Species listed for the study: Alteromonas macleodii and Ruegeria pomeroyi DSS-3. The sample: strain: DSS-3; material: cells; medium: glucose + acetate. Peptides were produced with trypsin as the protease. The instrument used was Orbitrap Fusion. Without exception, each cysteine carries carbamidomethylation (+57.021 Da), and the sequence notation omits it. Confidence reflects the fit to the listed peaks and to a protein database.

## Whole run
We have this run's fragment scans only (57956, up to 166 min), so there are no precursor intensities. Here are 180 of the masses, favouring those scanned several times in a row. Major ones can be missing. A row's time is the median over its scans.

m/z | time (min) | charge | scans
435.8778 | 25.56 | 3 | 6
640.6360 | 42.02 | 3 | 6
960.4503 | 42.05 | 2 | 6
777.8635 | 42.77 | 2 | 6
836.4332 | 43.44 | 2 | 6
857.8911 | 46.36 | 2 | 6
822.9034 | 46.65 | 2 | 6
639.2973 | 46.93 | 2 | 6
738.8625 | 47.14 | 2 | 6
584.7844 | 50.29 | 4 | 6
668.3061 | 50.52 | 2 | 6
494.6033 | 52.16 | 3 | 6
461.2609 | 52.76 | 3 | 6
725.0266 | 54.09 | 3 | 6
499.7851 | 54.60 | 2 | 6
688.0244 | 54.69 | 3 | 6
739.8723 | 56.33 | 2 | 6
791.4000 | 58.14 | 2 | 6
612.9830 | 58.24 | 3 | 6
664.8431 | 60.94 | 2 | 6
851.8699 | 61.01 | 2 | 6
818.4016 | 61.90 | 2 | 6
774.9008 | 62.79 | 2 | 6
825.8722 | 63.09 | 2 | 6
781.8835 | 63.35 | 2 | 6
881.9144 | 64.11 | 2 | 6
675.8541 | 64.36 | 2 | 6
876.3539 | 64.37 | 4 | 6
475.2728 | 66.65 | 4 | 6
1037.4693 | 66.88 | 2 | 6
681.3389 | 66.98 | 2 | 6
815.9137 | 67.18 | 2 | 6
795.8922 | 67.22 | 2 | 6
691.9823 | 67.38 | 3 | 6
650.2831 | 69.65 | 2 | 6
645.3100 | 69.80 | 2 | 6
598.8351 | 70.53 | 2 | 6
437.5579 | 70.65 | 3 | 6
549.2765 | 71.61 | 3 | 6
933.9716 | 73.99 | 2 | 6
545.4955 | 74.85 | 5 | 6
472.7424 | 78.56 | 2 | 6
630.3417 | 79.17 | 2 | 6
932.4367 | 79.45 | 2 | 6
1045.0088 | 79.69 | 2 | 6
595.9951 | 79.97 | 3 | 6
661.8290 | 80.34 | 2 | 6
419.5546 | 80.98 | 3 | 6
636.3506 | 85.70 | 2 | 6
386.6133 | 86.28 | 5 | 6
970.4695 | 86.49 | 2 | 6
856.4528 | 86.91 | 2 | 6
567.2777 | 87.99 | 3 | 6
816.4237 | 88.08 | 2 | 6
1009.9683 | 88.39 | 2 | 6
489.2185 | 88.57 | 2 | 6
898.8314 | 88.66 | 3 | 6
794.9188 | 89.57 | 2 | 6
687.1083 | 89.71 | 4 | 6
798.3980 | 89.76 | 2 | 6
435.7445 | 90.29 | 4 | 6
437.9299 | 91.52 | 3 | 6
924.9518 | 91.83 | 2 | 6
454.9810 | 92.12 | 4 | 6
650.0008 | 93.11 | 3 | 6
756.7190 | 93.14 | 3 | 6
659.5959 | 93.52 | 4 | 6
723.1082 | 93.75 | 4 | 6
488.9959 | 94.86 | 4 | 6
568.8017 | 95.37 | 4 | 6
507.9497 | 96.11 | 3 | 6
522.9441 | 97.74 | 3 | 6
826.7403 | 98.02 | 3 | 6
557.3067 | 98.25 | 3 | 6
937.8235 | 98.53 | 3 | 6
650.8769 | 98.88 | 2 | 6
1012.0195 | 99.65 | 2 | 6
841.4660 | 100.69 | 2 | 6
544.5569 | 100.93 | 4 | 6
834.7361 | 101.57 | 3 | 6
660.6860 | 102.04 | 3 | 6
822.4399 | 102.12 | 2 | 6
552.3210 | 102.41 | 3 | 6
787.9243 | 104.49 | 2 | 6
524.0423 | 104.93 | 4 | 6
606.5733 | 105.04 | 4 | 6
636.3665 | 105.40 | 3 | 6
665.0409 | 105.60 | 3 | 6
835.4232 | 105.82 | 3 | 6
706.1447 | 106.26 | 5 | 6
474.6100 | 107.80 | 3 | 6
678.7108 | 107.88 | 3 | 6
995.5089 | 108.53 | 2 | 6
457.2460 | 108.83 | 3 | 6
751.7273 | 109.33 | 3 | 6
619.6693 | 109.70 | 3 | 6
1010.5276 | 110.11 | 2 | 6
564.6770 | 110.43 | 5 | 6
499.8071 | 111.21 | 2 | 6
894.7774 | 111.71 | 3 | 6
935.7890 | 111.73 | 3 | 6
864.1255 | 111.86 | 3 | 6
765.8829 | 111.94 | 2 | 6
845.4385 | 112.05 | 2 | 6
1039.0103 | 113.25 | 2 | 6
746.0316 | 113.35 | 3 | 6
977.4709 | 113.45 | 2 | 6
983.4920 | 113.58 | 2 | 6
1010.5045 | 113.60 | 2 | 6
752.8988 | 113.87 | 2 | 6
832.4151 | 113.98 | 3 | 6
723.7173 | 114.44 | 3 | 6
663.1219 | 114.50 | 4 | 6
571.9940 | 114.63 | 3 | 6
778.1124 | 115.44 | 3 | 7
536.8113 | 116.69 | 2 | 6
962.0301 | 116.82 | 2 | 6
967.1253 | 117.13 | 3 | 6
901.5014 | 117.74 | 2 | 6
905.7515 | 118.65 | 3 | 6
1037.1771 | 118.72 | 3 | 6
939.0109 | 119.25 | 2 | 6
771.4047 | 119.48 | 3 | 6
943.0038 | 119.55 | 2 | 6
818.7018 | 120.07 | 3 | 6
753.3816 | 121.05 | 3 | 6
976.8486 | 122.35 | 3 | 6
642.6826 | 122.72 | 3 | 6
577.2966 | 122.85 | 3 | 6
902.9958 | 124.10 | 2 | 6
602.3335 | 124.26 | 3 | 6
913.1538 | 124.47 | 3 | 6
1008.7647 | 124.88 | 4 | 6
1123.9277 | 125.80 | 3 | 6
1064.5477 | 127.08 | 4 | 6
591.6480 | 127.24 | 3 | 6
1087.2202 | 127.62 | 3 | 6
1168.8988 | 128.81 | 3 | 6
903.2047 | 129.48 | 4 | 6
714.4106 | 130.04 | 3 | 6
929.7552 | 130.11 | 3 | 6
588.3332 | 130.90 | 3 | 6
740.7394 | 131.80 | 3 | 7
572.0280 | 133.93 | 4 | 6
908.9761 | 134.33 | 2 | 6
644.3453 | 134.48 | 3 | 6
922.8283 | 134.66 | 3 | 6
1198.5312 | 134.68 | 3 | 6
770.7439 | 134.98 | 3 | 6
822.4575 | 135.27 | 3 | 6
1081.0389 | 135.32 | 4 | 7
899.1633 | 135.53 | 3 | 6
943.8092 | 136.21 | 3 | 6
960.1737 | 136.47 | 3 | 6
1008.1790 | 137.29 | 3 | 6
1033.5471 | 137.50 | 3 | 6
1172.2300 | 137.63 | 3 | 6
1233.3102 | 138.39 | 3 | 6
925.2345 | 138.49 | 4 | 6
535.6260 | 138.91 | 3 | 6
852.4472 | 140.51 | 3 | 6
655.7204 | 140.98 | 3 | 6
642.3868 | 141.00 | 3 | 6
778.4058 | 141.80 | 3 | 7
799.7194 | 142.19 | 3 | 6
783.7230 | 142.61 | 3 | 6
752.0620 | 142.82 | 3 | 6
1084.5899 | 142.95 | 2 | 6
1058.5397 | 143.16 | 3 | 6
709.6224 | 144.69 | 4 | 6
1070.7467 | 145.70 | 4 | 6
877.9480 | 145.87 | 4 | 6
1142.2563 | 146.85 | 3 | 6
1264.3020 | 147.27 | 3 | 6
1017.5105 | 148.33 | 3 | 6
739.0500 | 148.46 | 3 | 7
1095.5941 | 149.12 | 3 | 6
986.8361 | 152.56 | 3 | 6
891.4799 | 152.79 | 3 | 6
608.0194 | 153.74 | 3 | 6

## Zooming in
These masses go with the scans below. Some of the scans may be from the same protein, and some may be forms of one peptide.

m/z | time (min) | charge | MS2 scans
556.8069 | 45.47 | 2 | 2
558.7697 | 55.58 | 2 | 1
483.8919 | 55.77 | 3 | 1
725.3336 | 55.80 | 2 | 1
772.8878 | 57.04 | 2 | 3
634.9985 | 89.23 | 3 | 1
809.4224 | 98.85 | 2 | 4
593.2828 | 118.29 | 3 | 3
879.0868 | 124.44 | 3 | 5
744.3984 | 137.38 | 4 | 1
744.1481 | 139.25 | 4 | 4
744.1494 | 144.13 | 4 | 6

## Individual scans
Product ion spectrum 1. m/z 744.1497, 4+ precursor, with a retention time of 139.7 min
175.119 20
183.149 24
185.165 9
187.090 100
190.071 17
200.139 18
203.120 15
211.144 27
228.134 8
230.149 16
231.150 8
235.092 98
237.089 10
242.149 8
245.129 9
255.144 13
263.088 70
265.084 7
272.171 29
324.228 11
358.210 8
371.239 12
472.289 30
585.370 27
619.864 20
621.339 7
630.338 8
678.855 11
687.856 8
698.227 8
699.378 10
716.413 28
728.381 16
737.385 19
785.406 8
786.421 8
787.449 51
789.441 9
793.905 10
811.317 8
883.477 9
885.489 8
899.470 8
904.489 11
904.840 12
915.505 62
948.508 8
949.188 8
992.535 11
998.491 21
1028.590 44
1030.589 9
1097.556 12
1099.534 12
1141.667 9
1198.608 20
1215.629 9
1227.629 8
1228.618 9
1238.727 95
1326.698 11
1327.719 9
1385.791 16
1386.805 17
Likeliest peptide: MMVDTQVRPSDVTKFPIIQAMLTVPR
Certainty: almost certain
From: Protein-L-isoaspartate O-methyltransferase (pcm-1, Q5LU20)
Annotation: 175.119 = y1, 183.149 = int(PI-28), 211.144 = int(PI), 228.134 = y4-17^2, 230.149 = int(TK), 235.092 = a2, 242.149 = int(IQ), 245.129 = int(FP), 255.144 = y2-17, 263.088 = b2, 272.171 = y2, 324.228 = int(PII), 358.210 = int(FPI), 371.239 = y3, 472.289 = y4, 585.370 = y5, 619.864 = y11^2, 699.378 = y6-17, 716.413 = y6, 787.449 = y7, 915.505 = y8, 1028.590 = y9, 1141.667 = y10, 1238.727 = y11, 1385.791 = y12, 1386.805 = y12+i

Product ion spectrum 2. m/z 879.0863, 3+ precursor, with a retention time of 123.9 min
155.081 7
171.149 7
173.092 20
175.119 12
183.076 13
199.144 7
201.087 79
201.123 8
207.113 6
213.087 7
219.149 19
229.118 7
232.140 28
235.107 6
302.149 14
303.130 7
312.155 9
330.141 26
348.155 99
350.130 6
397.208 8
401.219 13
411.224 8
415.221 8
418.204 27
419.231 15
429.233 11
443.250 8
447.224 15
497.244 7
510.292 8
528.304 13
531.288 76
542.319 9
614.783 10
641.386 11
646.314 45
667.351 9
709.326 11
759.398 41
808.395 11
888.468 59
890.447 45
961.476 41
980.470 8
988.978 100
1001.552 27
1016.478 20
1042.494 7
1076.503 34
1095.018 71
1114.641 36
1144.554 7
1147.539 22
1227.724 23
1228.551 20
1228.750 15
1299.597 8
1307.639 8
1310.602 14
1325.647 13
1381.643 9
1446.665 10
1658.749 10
Likeliest peptide: EAFVPDPQRDVAYADAMIDLGEGR
Certainty: almost certain
From: Protein-L-isoaspartate O-methyltransferase (pcm-1, Q5LU20)
Annotation: 173.092 = a2, 175.119 = y1, 183.076 = b2-18, 201.087 = b2, 201.123 = int(ID-28), 207.113 = int(AY-28), 213.087 = int(PD), 229.118 = int(ID), 232.140 = y2, 235.107 = int(AY), 312.155 = int(VPD), 330.141 = b3-18, 348.155 = b3, 418.204 = y4, 419.231 = a4, 447.224 = b4, 497.244 = int(DPQR), 531.288 = y5, 646.314 = y6, 667.351 = int(PQRDVA), 709.326 = int(PDPQRD), 759.398 = y7, 890.447 = y8, 961.476 = y9, 980.470 = y18-17^2, 988.978 = y18^2, 1076.503 = y10, 1095.018 = y20^2, 1144.554 = y21^2, 1147.539 = y11, 1307.639 = b12-18, 1310.602 = y12, 1325.647 = b12, 1381.643 = y13

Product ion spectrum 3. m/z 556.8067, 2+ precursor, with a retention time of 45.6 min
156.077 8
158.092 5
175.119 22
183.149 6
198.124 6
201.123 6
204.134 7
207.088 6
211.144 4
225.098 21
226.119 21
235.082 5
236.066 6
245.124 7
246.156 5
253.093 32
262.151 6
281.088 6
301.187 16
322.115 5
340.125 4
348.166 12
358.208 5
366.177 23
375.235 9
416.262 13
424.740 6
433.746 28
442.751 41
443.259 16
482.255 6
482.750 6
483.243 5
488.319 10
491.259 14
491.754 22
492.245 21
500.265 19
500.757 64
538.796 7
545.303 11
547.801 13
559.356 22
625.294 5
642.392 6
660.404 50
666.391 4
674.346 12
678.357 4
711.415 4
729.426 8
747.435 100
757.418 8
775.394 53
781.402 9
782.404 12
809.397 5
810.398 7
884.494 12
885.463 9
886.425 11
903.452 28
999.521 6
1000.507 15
Likeliest peptide: IDHSTAILSR
Certainty: almost certain
From: Lipoprotein, putative (SPO1154, Q5LUA1)
Annotation: 158.092 = y1-17, 175.119 = y1, 201.123 = a2, 207.088 = int(HS-18), 225.098 = int(HS), 245.124 = y2-17, 253.093 = int(DH), 262.151 = y2, 322.115 = int(DHS-18), 340.125 = int(DHS), 348.166 = b3-18, 358.208 = y3-17, 366.177 = b3, 375.235 = y3, 433.746 = y8-18^2, 442.751 = y8^2, 488.319 = y4, 491.259 = y9-18^2, 491.754 = y9-17^2, 500.265 = y9^2, 547.801 = precursor-18^2, 559.356 = y5, 625.294 = b6, 642.392 = y6-18, 660.404 = y6, 729.426 = y7-18, 747.435 = y7, 884.494 = y8, 999.521 = y9
Looks chimeric with: IPQTEEGIAR [z=2] - 211.144 = b2, 246.156 = y2, 416.262 = y4, 545.303 = y5, 674.346 = y6, 775.394 = y7, 903.452 = y8, 1000.507 = y9

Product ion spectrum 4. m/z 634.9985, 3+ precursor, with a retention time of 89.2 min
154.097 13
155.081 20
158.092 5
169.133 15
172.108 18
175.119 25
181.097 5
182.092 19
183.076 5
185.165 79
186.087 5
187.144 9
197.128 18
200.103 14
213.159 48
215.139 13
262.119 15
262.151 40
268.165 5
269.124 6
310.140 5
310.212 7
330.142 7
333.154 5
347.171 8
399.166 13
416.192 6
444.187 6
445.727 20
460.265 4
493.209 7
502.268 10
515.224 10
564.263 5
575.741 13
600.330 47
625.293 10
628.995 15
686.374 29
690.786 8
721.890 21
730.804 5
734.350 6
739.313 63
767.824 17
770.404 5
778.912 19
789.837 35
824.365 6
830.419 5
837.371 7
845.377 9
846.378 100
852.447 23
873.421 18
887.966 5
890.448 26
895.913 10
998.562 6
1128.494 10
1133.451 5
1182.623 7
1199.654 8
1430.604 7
Likeliest peptide: QAFNATAPVLPGFERER
Certainty: almost certain
From: Protein-L-isoaspartate O-methyltransferase (pcm-1, Q5LU20)
Annotation: 158.092 = y1-17, 172.108 = a2, 175.119 = y1, 182.092 = b2-18, 183.076 = b2-17, 200.103 = b2, 268.165 = int(APV), 310.212 = int(PVL), 330.142 = b3-17, 333.154 = int(AFN), 347.171 = b3, 444.187 = b4-17, 445.727 = y7^2, 460.265 = y3, 502.268 = y8^2, 515.224 = b5-17, 600.330 = y10^2, 628.995 = precursor-18^3, 686.374 = y12^2, 721.890 = y13^2, 770.404 = y14-17^2, 778.912 = y14^2, 852.447 = y15^2, 873.421 = y7-17, 887.966 = y16^2, 890.448 = y7, 1182.623 = y10-17, 1199.654 = y10

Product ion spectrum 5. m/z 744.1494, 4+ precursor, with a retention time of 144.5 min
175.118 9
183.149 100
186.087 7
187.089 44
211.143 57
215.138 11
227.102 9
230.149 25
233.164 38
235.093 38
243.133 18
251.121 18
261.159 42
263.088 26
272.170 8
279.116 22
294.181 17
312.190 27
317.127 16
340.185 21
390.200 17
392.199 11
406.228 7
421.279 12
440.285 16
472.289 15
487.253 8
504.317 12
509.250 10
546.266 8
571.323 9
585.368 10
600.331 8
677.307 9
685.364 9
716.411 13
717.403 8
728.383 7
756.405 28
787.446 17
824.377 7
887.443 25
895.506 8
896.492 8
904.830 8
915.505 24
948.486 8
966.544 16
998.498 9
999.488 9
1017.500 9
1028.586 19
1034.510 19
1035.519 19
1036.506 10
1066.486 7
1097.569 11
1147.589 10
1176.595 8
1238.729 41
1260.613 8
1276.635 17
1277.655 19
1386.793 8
The same precursor as scan 1, but 5 min later. Shared peaks include scan 1's y2, y4, y5, y6, y7, y8, y9 and y11.
Likeliest peptide: MMVDTQVRPSDVTKFPIIQAMLTVPR
Certainty: highly likely
From: Protein-L-isoaspartate O-methyltransferase (pcm-1, Q5LU20)
Annotation: 175.118 = y1, 235.093 = a2, 263.088 = b2, 272.170 = y2, 472.289 = y4, 585.368 = y5, 716.411 = y6, 787.446 = y7, 915.505 = y8, 1028.586 = y9, 1238.729 = y11

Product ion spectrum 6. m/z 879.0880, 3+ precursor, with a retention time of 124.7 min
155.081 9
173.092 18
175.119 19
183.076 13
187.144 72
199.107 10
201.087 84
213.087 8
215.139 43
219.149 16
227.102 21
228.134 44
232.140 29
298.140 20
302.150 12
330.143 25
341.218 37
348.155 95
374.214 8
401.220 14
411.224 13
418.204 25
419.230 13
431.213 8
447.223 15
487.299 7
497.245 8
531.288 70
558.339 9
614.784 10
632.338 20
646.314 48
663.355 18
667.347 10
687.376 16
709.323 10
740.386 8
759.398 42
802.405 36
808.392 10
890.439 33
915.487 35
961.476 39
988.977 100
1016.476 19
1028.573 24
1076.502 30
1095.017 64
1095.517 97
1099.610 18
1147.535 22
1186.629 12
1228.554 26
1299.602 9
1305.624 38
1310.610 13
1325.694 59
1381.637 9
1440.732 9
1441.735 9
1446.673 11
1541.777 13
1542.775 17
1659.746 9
Same precursor as scan 2. Recurring here: that scan's y8, y9, y10, y11, y12, y13, y18^2 and y20^2.
Likeliest peptide: EAFVPDPQRDVAYADAMIDLGEGR
Certainty: almost certain
From: Protein-L-isoaspartate O-methyltransferase (pcm-1, Q5LU20)
Annotation: 173.092 = a2, 175.119 = y1, 183.076 = b2-18, 201.087 = b2, 213.087 = int(PD), 232.140 = y2, 330.143 = b3-18, 348.155 = b3, 418.204 = y4, 419.230 = a4, 447.223 = b4, 497.245 = int(DPQR), 531.288 = y5, 646.314 = y6, 667.347 = int(PQRDVA), 709.323 = int(PDPQRD), 759.398 = y7, 890.439 = y8, 961.476 = y9, 988.977 = y18^2, 1076.502 = y10, 1095.017 = y20^2, 1095.517 = y20^2+i, 1147.535 = y11, 1310.610 = y12, 1381.637 = y13

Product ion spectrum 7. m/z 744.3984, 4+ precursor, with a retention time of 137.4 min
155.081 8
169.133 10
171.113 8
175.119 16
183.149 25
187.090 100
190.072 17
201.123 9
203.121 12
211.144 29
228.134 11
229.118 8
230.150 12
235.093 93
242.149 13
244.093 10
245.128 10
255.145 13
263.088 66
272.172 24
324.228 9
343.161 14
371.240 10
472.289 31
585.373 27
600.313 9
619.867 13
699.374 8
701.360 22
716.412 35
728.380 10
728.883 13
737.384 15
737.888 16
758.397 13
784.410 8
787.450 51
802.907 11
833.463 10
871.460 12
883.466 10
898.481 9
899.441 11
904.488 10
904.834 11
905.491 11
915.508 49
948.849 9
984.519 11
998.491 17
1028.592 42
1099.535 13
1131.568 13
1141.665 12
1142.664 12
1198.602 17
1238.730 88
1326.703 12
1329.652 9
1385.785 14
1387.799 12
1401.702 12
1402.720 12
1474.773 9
Likeliest peptide: MMVDTQVRPSDVTKFPIIQAMLTVPR via the M+1 peak
Certainty: highly likely
From: Protein-L-isoaspartate O-methyltransferase (pcm-1, Q5LU20)
Annotation: 175.119 = y1, 183.149 = int(PI-28), 201.123 = int(VT), 211.144 = int(PI), 228.134 = y4-17^2, 230.150 = int(TK), 235.093 = a2, 242.149 = int(IQ), 245.128 = int(FP), 255.145 = y2-17, 263.088 = b2, 272.172 = y2, 324.228 = int(PII), 371.240 = y3, 472.289 = y4, 585.373 = y5, 619.867 = y11^2, 716.412 = y6, 787.450 = y7, 898.481 = y8-17, 915.508 = y8, 1028.592 = y9, 1238.730 = y11, 1385.785 = y12

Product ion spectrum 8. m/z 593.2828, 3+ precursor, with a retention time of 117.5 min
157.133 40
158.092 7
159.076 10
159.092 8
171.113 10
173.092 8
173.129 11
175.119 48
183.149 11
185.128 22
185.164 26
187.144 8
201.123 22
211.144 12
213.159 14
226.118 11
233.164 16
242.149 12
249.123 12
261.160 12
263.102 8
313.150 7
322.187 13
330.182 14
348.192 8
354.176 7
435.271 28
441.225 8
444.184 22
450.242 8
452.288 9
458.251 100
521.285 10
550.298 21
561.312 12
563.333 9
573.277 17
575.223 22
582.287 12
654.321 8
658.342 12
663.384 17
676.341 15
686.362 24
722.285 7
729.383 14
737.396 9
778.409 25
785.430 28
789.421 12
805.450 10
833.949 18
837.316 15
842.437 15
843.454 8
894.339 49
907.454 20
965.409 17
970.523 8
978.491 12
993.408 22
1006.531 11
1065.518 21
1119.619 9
Likeliest peptide: RGDDMFDGVVLDPWR
Certainty: almost certain
From: Lipoprotein, putative (SPO1154, Q5LUA1)
Annotation: 158.092 = y1-17, 159.092 = immonium W, 175.119 = y1, 441.225 = y3-17, 444.184 = b4, 458.251 = y3, 573.277 = y4, 575.223 = b5, 686.362 = y5, 785.430 = y6, 837.316 = b7, 894.339 = b8, 965.409 = a9, 993.408 = b9
Looks chimeric with: ALADAGTISAEDLDLFR [z=3] - 185.128 = b2, 322.187 = y2, 435.271 = y3, 550.298 = y4, 663.384 = y5, 778.409 = y6, 907.454 = y7, 978.491 = y8, 1065.518 = y9

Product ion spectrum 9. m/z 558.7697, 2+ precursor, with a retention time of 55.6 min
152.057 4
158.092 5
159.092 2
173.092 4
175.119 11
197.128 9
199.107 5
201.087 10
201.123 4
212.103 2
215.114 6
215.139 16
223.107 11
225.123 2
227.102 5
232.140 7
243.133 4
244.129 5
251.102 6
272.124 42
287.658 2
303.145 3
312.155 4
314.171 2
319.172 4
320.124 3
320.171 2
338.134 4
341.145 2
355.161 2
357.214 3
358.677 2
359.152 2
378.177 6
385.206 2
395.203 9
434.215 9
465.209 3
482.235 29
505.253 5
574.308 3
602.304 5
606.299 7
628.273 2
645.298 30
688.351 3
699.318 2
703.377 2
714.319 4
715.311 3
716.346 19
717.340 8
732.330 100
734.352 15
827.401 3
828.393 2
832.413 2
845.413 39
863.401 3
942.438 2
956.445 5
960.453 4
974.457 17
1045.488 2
Likeliest peptide: AAEISYSYGR
Certainty: almost certain
From: Lipoprotein, putative (SPO1154, Q5LUA1)
Annotation: 158.092 = y1-17, 173.092 = int(AE-28), 175.119 = y1, 201.087 = int(AE), 201.123 = int(IS), 215.114 = y2-17, 215.139 = int(EI-28), 223.107 = int(SY-28), 225.123 = int(EI-18), 232.140 = y2, 243.133 = int(EI), 244.129 = a3, 251.102 = int(SY), 272.124 = b3, 314.171 = int(AEI), 320.124 = int(SYS-18), 338.134 = int(SYS), 357.214 = a4, 378.177 = y3-17, 385.206 = b4, 395.203 = y3, 465.209 = y4-17, 482.235 = y4, 628.273 = y5-17, 645.298 = y5, 714.319 = y6-18, 732.330 = y6, 827.401 = y7-18, 828.393 = y7-17, 845.413 = y7, 956.445 = y8-18, 974.457 = y8, 1045.488 = y9
Looks chimeric with: YRNPANPEQTWSGR [z=3] - 319.172 = y3, 320.171 = b2, 434.215 = b3, 505.253 = y4, 602.304 = b5, 606.299 = y5, 716.346 = b6, 734.352 = y6, 863.401 = y7, 942.438 = b8, 960.453 = y8

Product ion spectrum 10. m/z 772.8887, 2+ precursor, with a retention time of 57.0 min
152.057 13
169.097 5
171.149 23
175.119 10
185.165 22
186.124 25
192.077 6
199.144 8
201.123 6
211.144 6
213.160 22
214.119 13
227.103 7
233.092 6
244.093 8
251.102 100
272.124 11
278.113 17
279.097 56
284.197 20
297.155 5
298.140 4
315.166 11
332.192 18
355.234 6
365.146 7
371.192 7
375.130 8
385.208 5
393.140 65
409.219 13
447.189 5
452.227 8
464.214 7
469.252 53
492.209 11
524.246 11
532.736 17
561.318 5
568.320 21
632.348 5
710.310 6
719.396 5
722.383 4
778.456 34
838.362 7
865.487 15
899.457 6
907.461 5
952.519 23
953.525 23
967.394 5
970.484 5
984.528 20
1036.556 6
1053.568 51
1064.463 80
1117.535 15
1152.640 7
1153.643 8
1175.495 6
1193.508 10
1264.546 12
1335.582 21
Likeliest peptide: DYNVTSSPIVHNAK
Certainty: almost certain
From: Lipoprotein, putative (SPO1154, Q5LUA1)
Annotation: 185.165 = int(IV-28), 186.124 = int(NV-28), 201.123 = y2-17, 211.144 = int(PI), 213.160 = int(IV), 214.119 = int(NV), 251.102 = a2, 272.124 = int(SSP), 278.113 = int(YN), 279.097 = b2, 315.166 = y3-17, 332.192 = y3, 365.146 = a3, 375.130 = b3-18, 385.208 = int(SSPI), 393.140 = b3, 452.227 = y4-17, 464.214 = a4, 469.252 = y4, 492.209 = b4, 568.320 = y5, 632.348 = int(PIVHNA), 778.456 = y7, 865.487 = y8, 952.519 = y9, 953.525 = y9+i, 1053.568 = y10, 1152.640 = y11, 1153.643 = y11+i

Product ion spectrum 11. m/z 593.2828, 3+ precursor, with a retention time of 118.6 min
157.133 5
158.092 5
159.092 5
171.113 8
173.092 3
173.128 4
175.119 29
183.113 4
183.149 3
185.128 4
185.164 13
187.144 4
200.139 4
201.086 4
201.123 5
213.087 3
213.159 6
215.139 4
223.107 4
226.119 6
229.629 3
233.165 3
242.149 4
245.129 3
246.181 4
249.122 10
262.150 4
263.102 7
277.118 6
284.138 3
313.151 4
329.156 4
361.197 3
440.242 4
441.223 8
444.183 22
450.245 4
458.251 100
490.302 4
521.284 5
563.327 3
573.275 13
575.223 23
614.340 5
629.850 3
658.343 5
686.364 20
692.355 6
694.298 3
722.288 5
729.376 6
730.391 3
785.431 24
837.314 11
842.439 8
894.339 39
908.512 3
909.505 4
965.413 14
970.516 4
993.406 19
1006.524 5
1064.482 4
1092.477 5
Same precursor as scan 8. Shared peaks include that scan's b7, b8, b9, y1, y3, y4, y5 and y6.
Likeliest peptide: RGDDMFDGVVLDPWR
Certainty: almost certain
From: Lipoprotein, putative (SPO1154, Q5LUA1)
Annotation: 158.092 = y1-17, 159.092 = immonium W, 175.119 = y1, 185.164 = int(VL-28), 213.087 = int(DP), 213.159 = int(VL), 229.629 = y3^2, 263.102 = int(FD), 284.138 = int(PW), 329.156 = b3, 361.197 = y2, 440.242 = y3-18, 441.223 = y3-17, 444.183 = b4, 458.251 = y3, 573.275 = y4, 575.223 = b5, 686.364 = y5, 694.298 = a6, 722.288 = b6, 785.431 = y6, 837.314 = b7, 894.339 = b8, 965.413 = a9, 993.406 = b9, 1064.482 = a10, 1092.477 = b10

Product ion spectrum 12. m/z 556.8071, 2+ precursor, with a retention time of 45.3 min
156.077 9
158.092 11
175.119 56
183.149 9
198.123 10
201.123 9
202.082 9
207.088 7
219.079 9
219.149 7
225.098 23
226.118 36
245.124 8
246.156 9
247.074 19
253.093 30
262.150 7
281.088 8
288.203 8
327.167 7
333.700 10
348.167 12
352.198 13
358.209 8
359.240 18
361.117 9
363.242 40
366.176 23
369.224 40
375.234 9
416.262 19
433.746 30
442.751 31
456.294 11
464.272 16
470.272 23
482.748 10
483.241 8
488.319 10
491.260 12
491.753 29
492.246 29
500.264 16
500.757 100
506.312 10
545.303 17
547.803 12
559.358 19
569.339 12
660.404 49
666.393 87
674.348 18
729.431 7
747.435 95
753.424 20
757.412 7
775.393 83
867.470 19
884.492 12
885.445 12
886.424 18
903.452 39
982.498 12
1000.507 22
Same precursor as scan 3 and at about the same time. The peaks in common include that scan's y3, y4, y5, y6, y7, y8, y8^2 and y9^2.
Likeliest peptide: IDHSTAILSR
Certainty: almost certain
From: Lipoprotein, putative (SPO1154, Q5LUA1)
Annotation: 158.092 = y1-17, 175.119 = y1, 201.123 = a2, 245.124 = y2-17, 262.150 = y2, 348.167 = b3-18, 358.209 = y3-17, 366.176 = b3, 375.234 = y3, 433.746 = y8-18^2, 442.751 = y8^2, 488.319 = y4, 491.260 = y9-18^2, 491.753 = y9-17^2, 500.264 = y9^2, 547.803 = precursor-18^2, 559.358 = y5, 660.404 = y6, 729.431 = y7-18, 747.435 = y7, 867.470 = y8-17, 884.492 = y8, 982.498 = y9-17
Looks chimeric with: IPQTEEGIAR [z=2] - 246.156 = y2, 359.240 = y3, 416.262 = y4, 545.303 = y5, 674.348 = y6, 775.393 = y7, 903.452 = y8, 1000.507 = y9

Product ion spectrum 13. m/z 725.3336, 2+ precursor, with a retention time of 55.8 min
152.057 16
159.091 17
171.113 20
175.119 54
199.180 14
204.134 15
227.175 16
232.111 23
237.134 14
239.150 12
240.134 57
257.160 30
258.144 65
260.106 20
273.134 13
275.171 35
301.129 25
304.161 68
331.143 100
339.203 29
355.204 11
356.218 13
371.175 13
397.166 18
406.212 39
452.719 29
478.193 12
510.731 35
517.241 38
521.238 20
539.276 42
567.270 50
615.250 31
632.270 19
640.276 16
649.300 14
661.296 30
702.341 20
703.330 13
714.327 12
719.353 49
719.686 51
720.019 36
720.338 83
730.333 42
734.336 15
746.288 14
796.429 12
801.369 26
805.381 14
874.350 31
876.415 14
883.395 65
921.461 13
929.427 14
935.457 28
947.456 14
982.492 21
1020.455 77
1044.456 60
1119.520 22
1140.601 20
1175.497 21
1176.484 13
Likeliest peptide: GLCVHYAQDMQK
Certainty: almost certain
From: Lipoprotein, putative (SPO1154, Q5LUA1)
Annotation: 171.113 = b2, 232.111 = int(CV-28), 237.134 = int(VH), 257.160 = y2-18, 258.144 = y2-17, 260.106 = int(CV), 273.134 = int(HY-28), 275.171 = y2, 301.129 = int(HY), 331.143 = b3, 397.166 = int(CVH), 406.212 = y3, 478.193 = int(YAQD), 510.731 = y8^2, 521.238 = y4, 539.276 = a5, 567.270 = b5, 632.270 = y5-17, 640.276 = y10^2, 649.300 = y5, 702.341 = a6, 720.338 = y6, 730.333 = b6, 801.369 = b7, 883.395 = y7, 929.427 = b8, 1020.455 = y8, 1044.456 = b9, 1119.520 = y9, 1175.497 = b10

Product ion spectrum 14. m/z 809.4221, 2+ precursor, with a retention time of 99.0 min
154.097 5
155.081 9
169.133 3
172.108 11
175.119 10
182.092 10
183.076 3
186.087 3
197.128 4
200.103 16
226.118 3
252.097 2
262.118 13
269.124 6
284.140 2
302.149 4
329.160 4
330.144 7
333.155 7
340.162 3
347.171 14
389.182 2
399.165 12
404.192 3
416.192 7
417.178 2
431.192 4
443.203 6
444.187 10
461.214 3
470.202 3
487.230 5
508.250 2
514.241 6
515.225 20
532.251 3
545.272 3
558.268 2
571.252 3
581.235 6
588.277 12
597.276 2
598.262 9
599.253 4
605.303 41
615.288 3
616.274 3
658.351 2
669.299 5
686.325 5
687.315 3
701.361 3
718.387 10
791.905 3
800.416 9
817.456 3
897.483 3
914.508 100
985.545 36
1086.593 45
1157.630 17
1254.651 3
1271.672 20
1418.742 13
Relative to scan 4, this peptide measures about 285.14 Da lighter. Recurring here: scan 4's b2, b3 and y1. Shifted by that mass: scan 4's y7 to 605.303 (y5 here), y10 to 914.508 (y8 here).
Likeliest peptide: QAFNATAPVLPGFER
Certainty: almost certain
From: Protein-L-isoaspartate O-methyltransferase (pcm-1, Q5LU20)
Annotation: 155.081 = int(PG), 169.133 = int(PV-28), 172.108 = a2, 175.119 = y1, 182.092 = b2-18, 183.076 = b2-17, 186.087 = int(NA), 197.128 = int(PV), 200.103 = b2, 262.118 = int(FN), 302.149 = int(PGF), 329.160 = b3-18, 330.144 = b3-17, 333.155 = int(AFN), 347.171 = b3, 404.192 = int(AFNA), 431.192 = int(PGFE), 443.203 = b4-18, 444.187 = b4-17, 461.214 = b4, 508.250 = y4, 514.241 = b5-18, 515.225 = b5-17, 532.251 = b5, 588.277 = y5-17, 605.303 = y5, 615.288 = b6-18, 616.274 = b6-17, 686.325 = b7-18, 687.315 = b7-17, 701.361 = y6-17, 718.387 = y6, 800.416 = precursor-18^2, 817.456 = y7, 897.483 = y8-17, 914.508 = y8, 985.545 = y9, 1086.593 = y10, 1157.630 = y11, 1254.651 = y12-17, 1271.672 = y12, 1418.742 = y13

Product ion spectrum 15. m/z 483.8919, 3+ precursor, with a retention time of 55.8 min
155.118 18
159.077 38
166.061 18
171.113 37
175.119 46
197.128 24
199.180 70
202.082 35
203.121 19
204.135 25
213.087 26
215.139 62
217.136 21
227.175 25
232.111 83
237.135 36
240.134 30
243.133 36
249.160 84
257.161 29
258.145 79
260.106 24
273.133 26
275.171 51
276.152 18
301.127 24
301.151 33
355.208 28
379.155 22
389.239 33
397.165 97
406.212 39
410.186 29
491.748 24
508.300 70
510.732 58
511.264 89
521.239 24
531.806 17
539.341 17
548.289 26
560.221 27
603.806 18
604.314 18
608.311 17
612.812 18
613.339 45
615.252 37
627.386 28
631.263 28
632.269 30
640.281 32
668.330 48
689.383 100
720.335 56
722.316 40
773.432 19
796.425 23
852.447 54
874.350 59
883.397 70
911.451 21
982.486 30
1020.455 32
The same neutral mass as scan 13, in a different charge state and at about the same time. Shared peaks include scan 13's y2, y3, y4, y6, y7, y8, y8^2 and y10^2.
Likeliest peptide: GLCVHYAQDMQK
Certainty: almost certain
From: Lipoprotein, putative (SPO1154, Q5LUA1)
Annotation: 171.113 = b2, 257.161 = y2-18, 258.145 = y2-17, 275.171 = y2, 397.165 = int(CVH), 406.212 = y3, 510.732 = y8^2, 521.239 = y4, 632.269 = y5-17, 640.281 = y10^2, 720.335 = y6, 883.397 = y7, 1020.455 = y8
Looks chimeric with: AARPDPASFAIHAK [z=3] - 355.208 = y3, 511.264 = b5, 608.311 = b6, 773.432 = y7

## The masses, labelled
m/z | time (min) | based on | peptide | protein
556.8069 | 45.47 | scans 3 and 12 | IDHSTAILSR | Lipoprotein, putative (Q5LUA1)
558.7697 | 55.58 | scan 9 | AAEISYSYGR | Lipoprotein, putative (Q5LUA1)
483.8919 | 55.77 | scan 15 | GLCVHYAQDMQK | Lipoprotein, putative (Q5LUA1)
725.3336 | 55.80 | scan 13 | GLCVHYAQDMQK | Lipoprotein, putative (Q5LUA1)
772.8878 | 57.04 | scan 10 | DYNVTSSPIVHNAK | Lipoprotein, putative (Q5LUA1)
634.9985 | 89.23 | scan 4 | QAFNATAPVLPGFERER | pcm-1
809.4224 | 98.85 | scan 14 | QAFNATAPVLPGFER | pcm-1
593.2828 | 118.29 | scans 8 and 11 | RGDDMFDGVVLDPWR | Lipoprotein, putative (Q5LUA1)
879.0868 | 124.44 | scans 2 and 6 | EAFVPDPQRDVAYADAMIDLGEGR | pcm-1
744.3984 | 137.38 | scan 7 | MMVDTQVRPSDVTKFPIIQAMLTVPR via the M+1 peak | pcm-1
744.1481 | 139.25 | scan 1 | MMVDTQVRPSDVTKFPIIQAMLTVPR | pcm-1
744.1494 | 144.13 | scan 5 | MMVDTQVRPSDVTKFPIIQAMLTVPR | pcm-1

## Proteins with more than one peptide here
- Scans 1, 2, 4, 5, 6, 7 and 14: 4 peptides of Protein-L-isoaspartate O-methyltransferase (pcm-1, Q5LU20). These scans cover residues 10-59 and 197-213 of its 217 residues.
- Scans 3, 8, 9, 10, 11, 12, 13 and 15: 5 peptides of Lipoprotein, putative (SPO1154, Q5LUA1). These scans cover residues 52-61, 66-79, 88-99 and 124-148 of its 186 residues.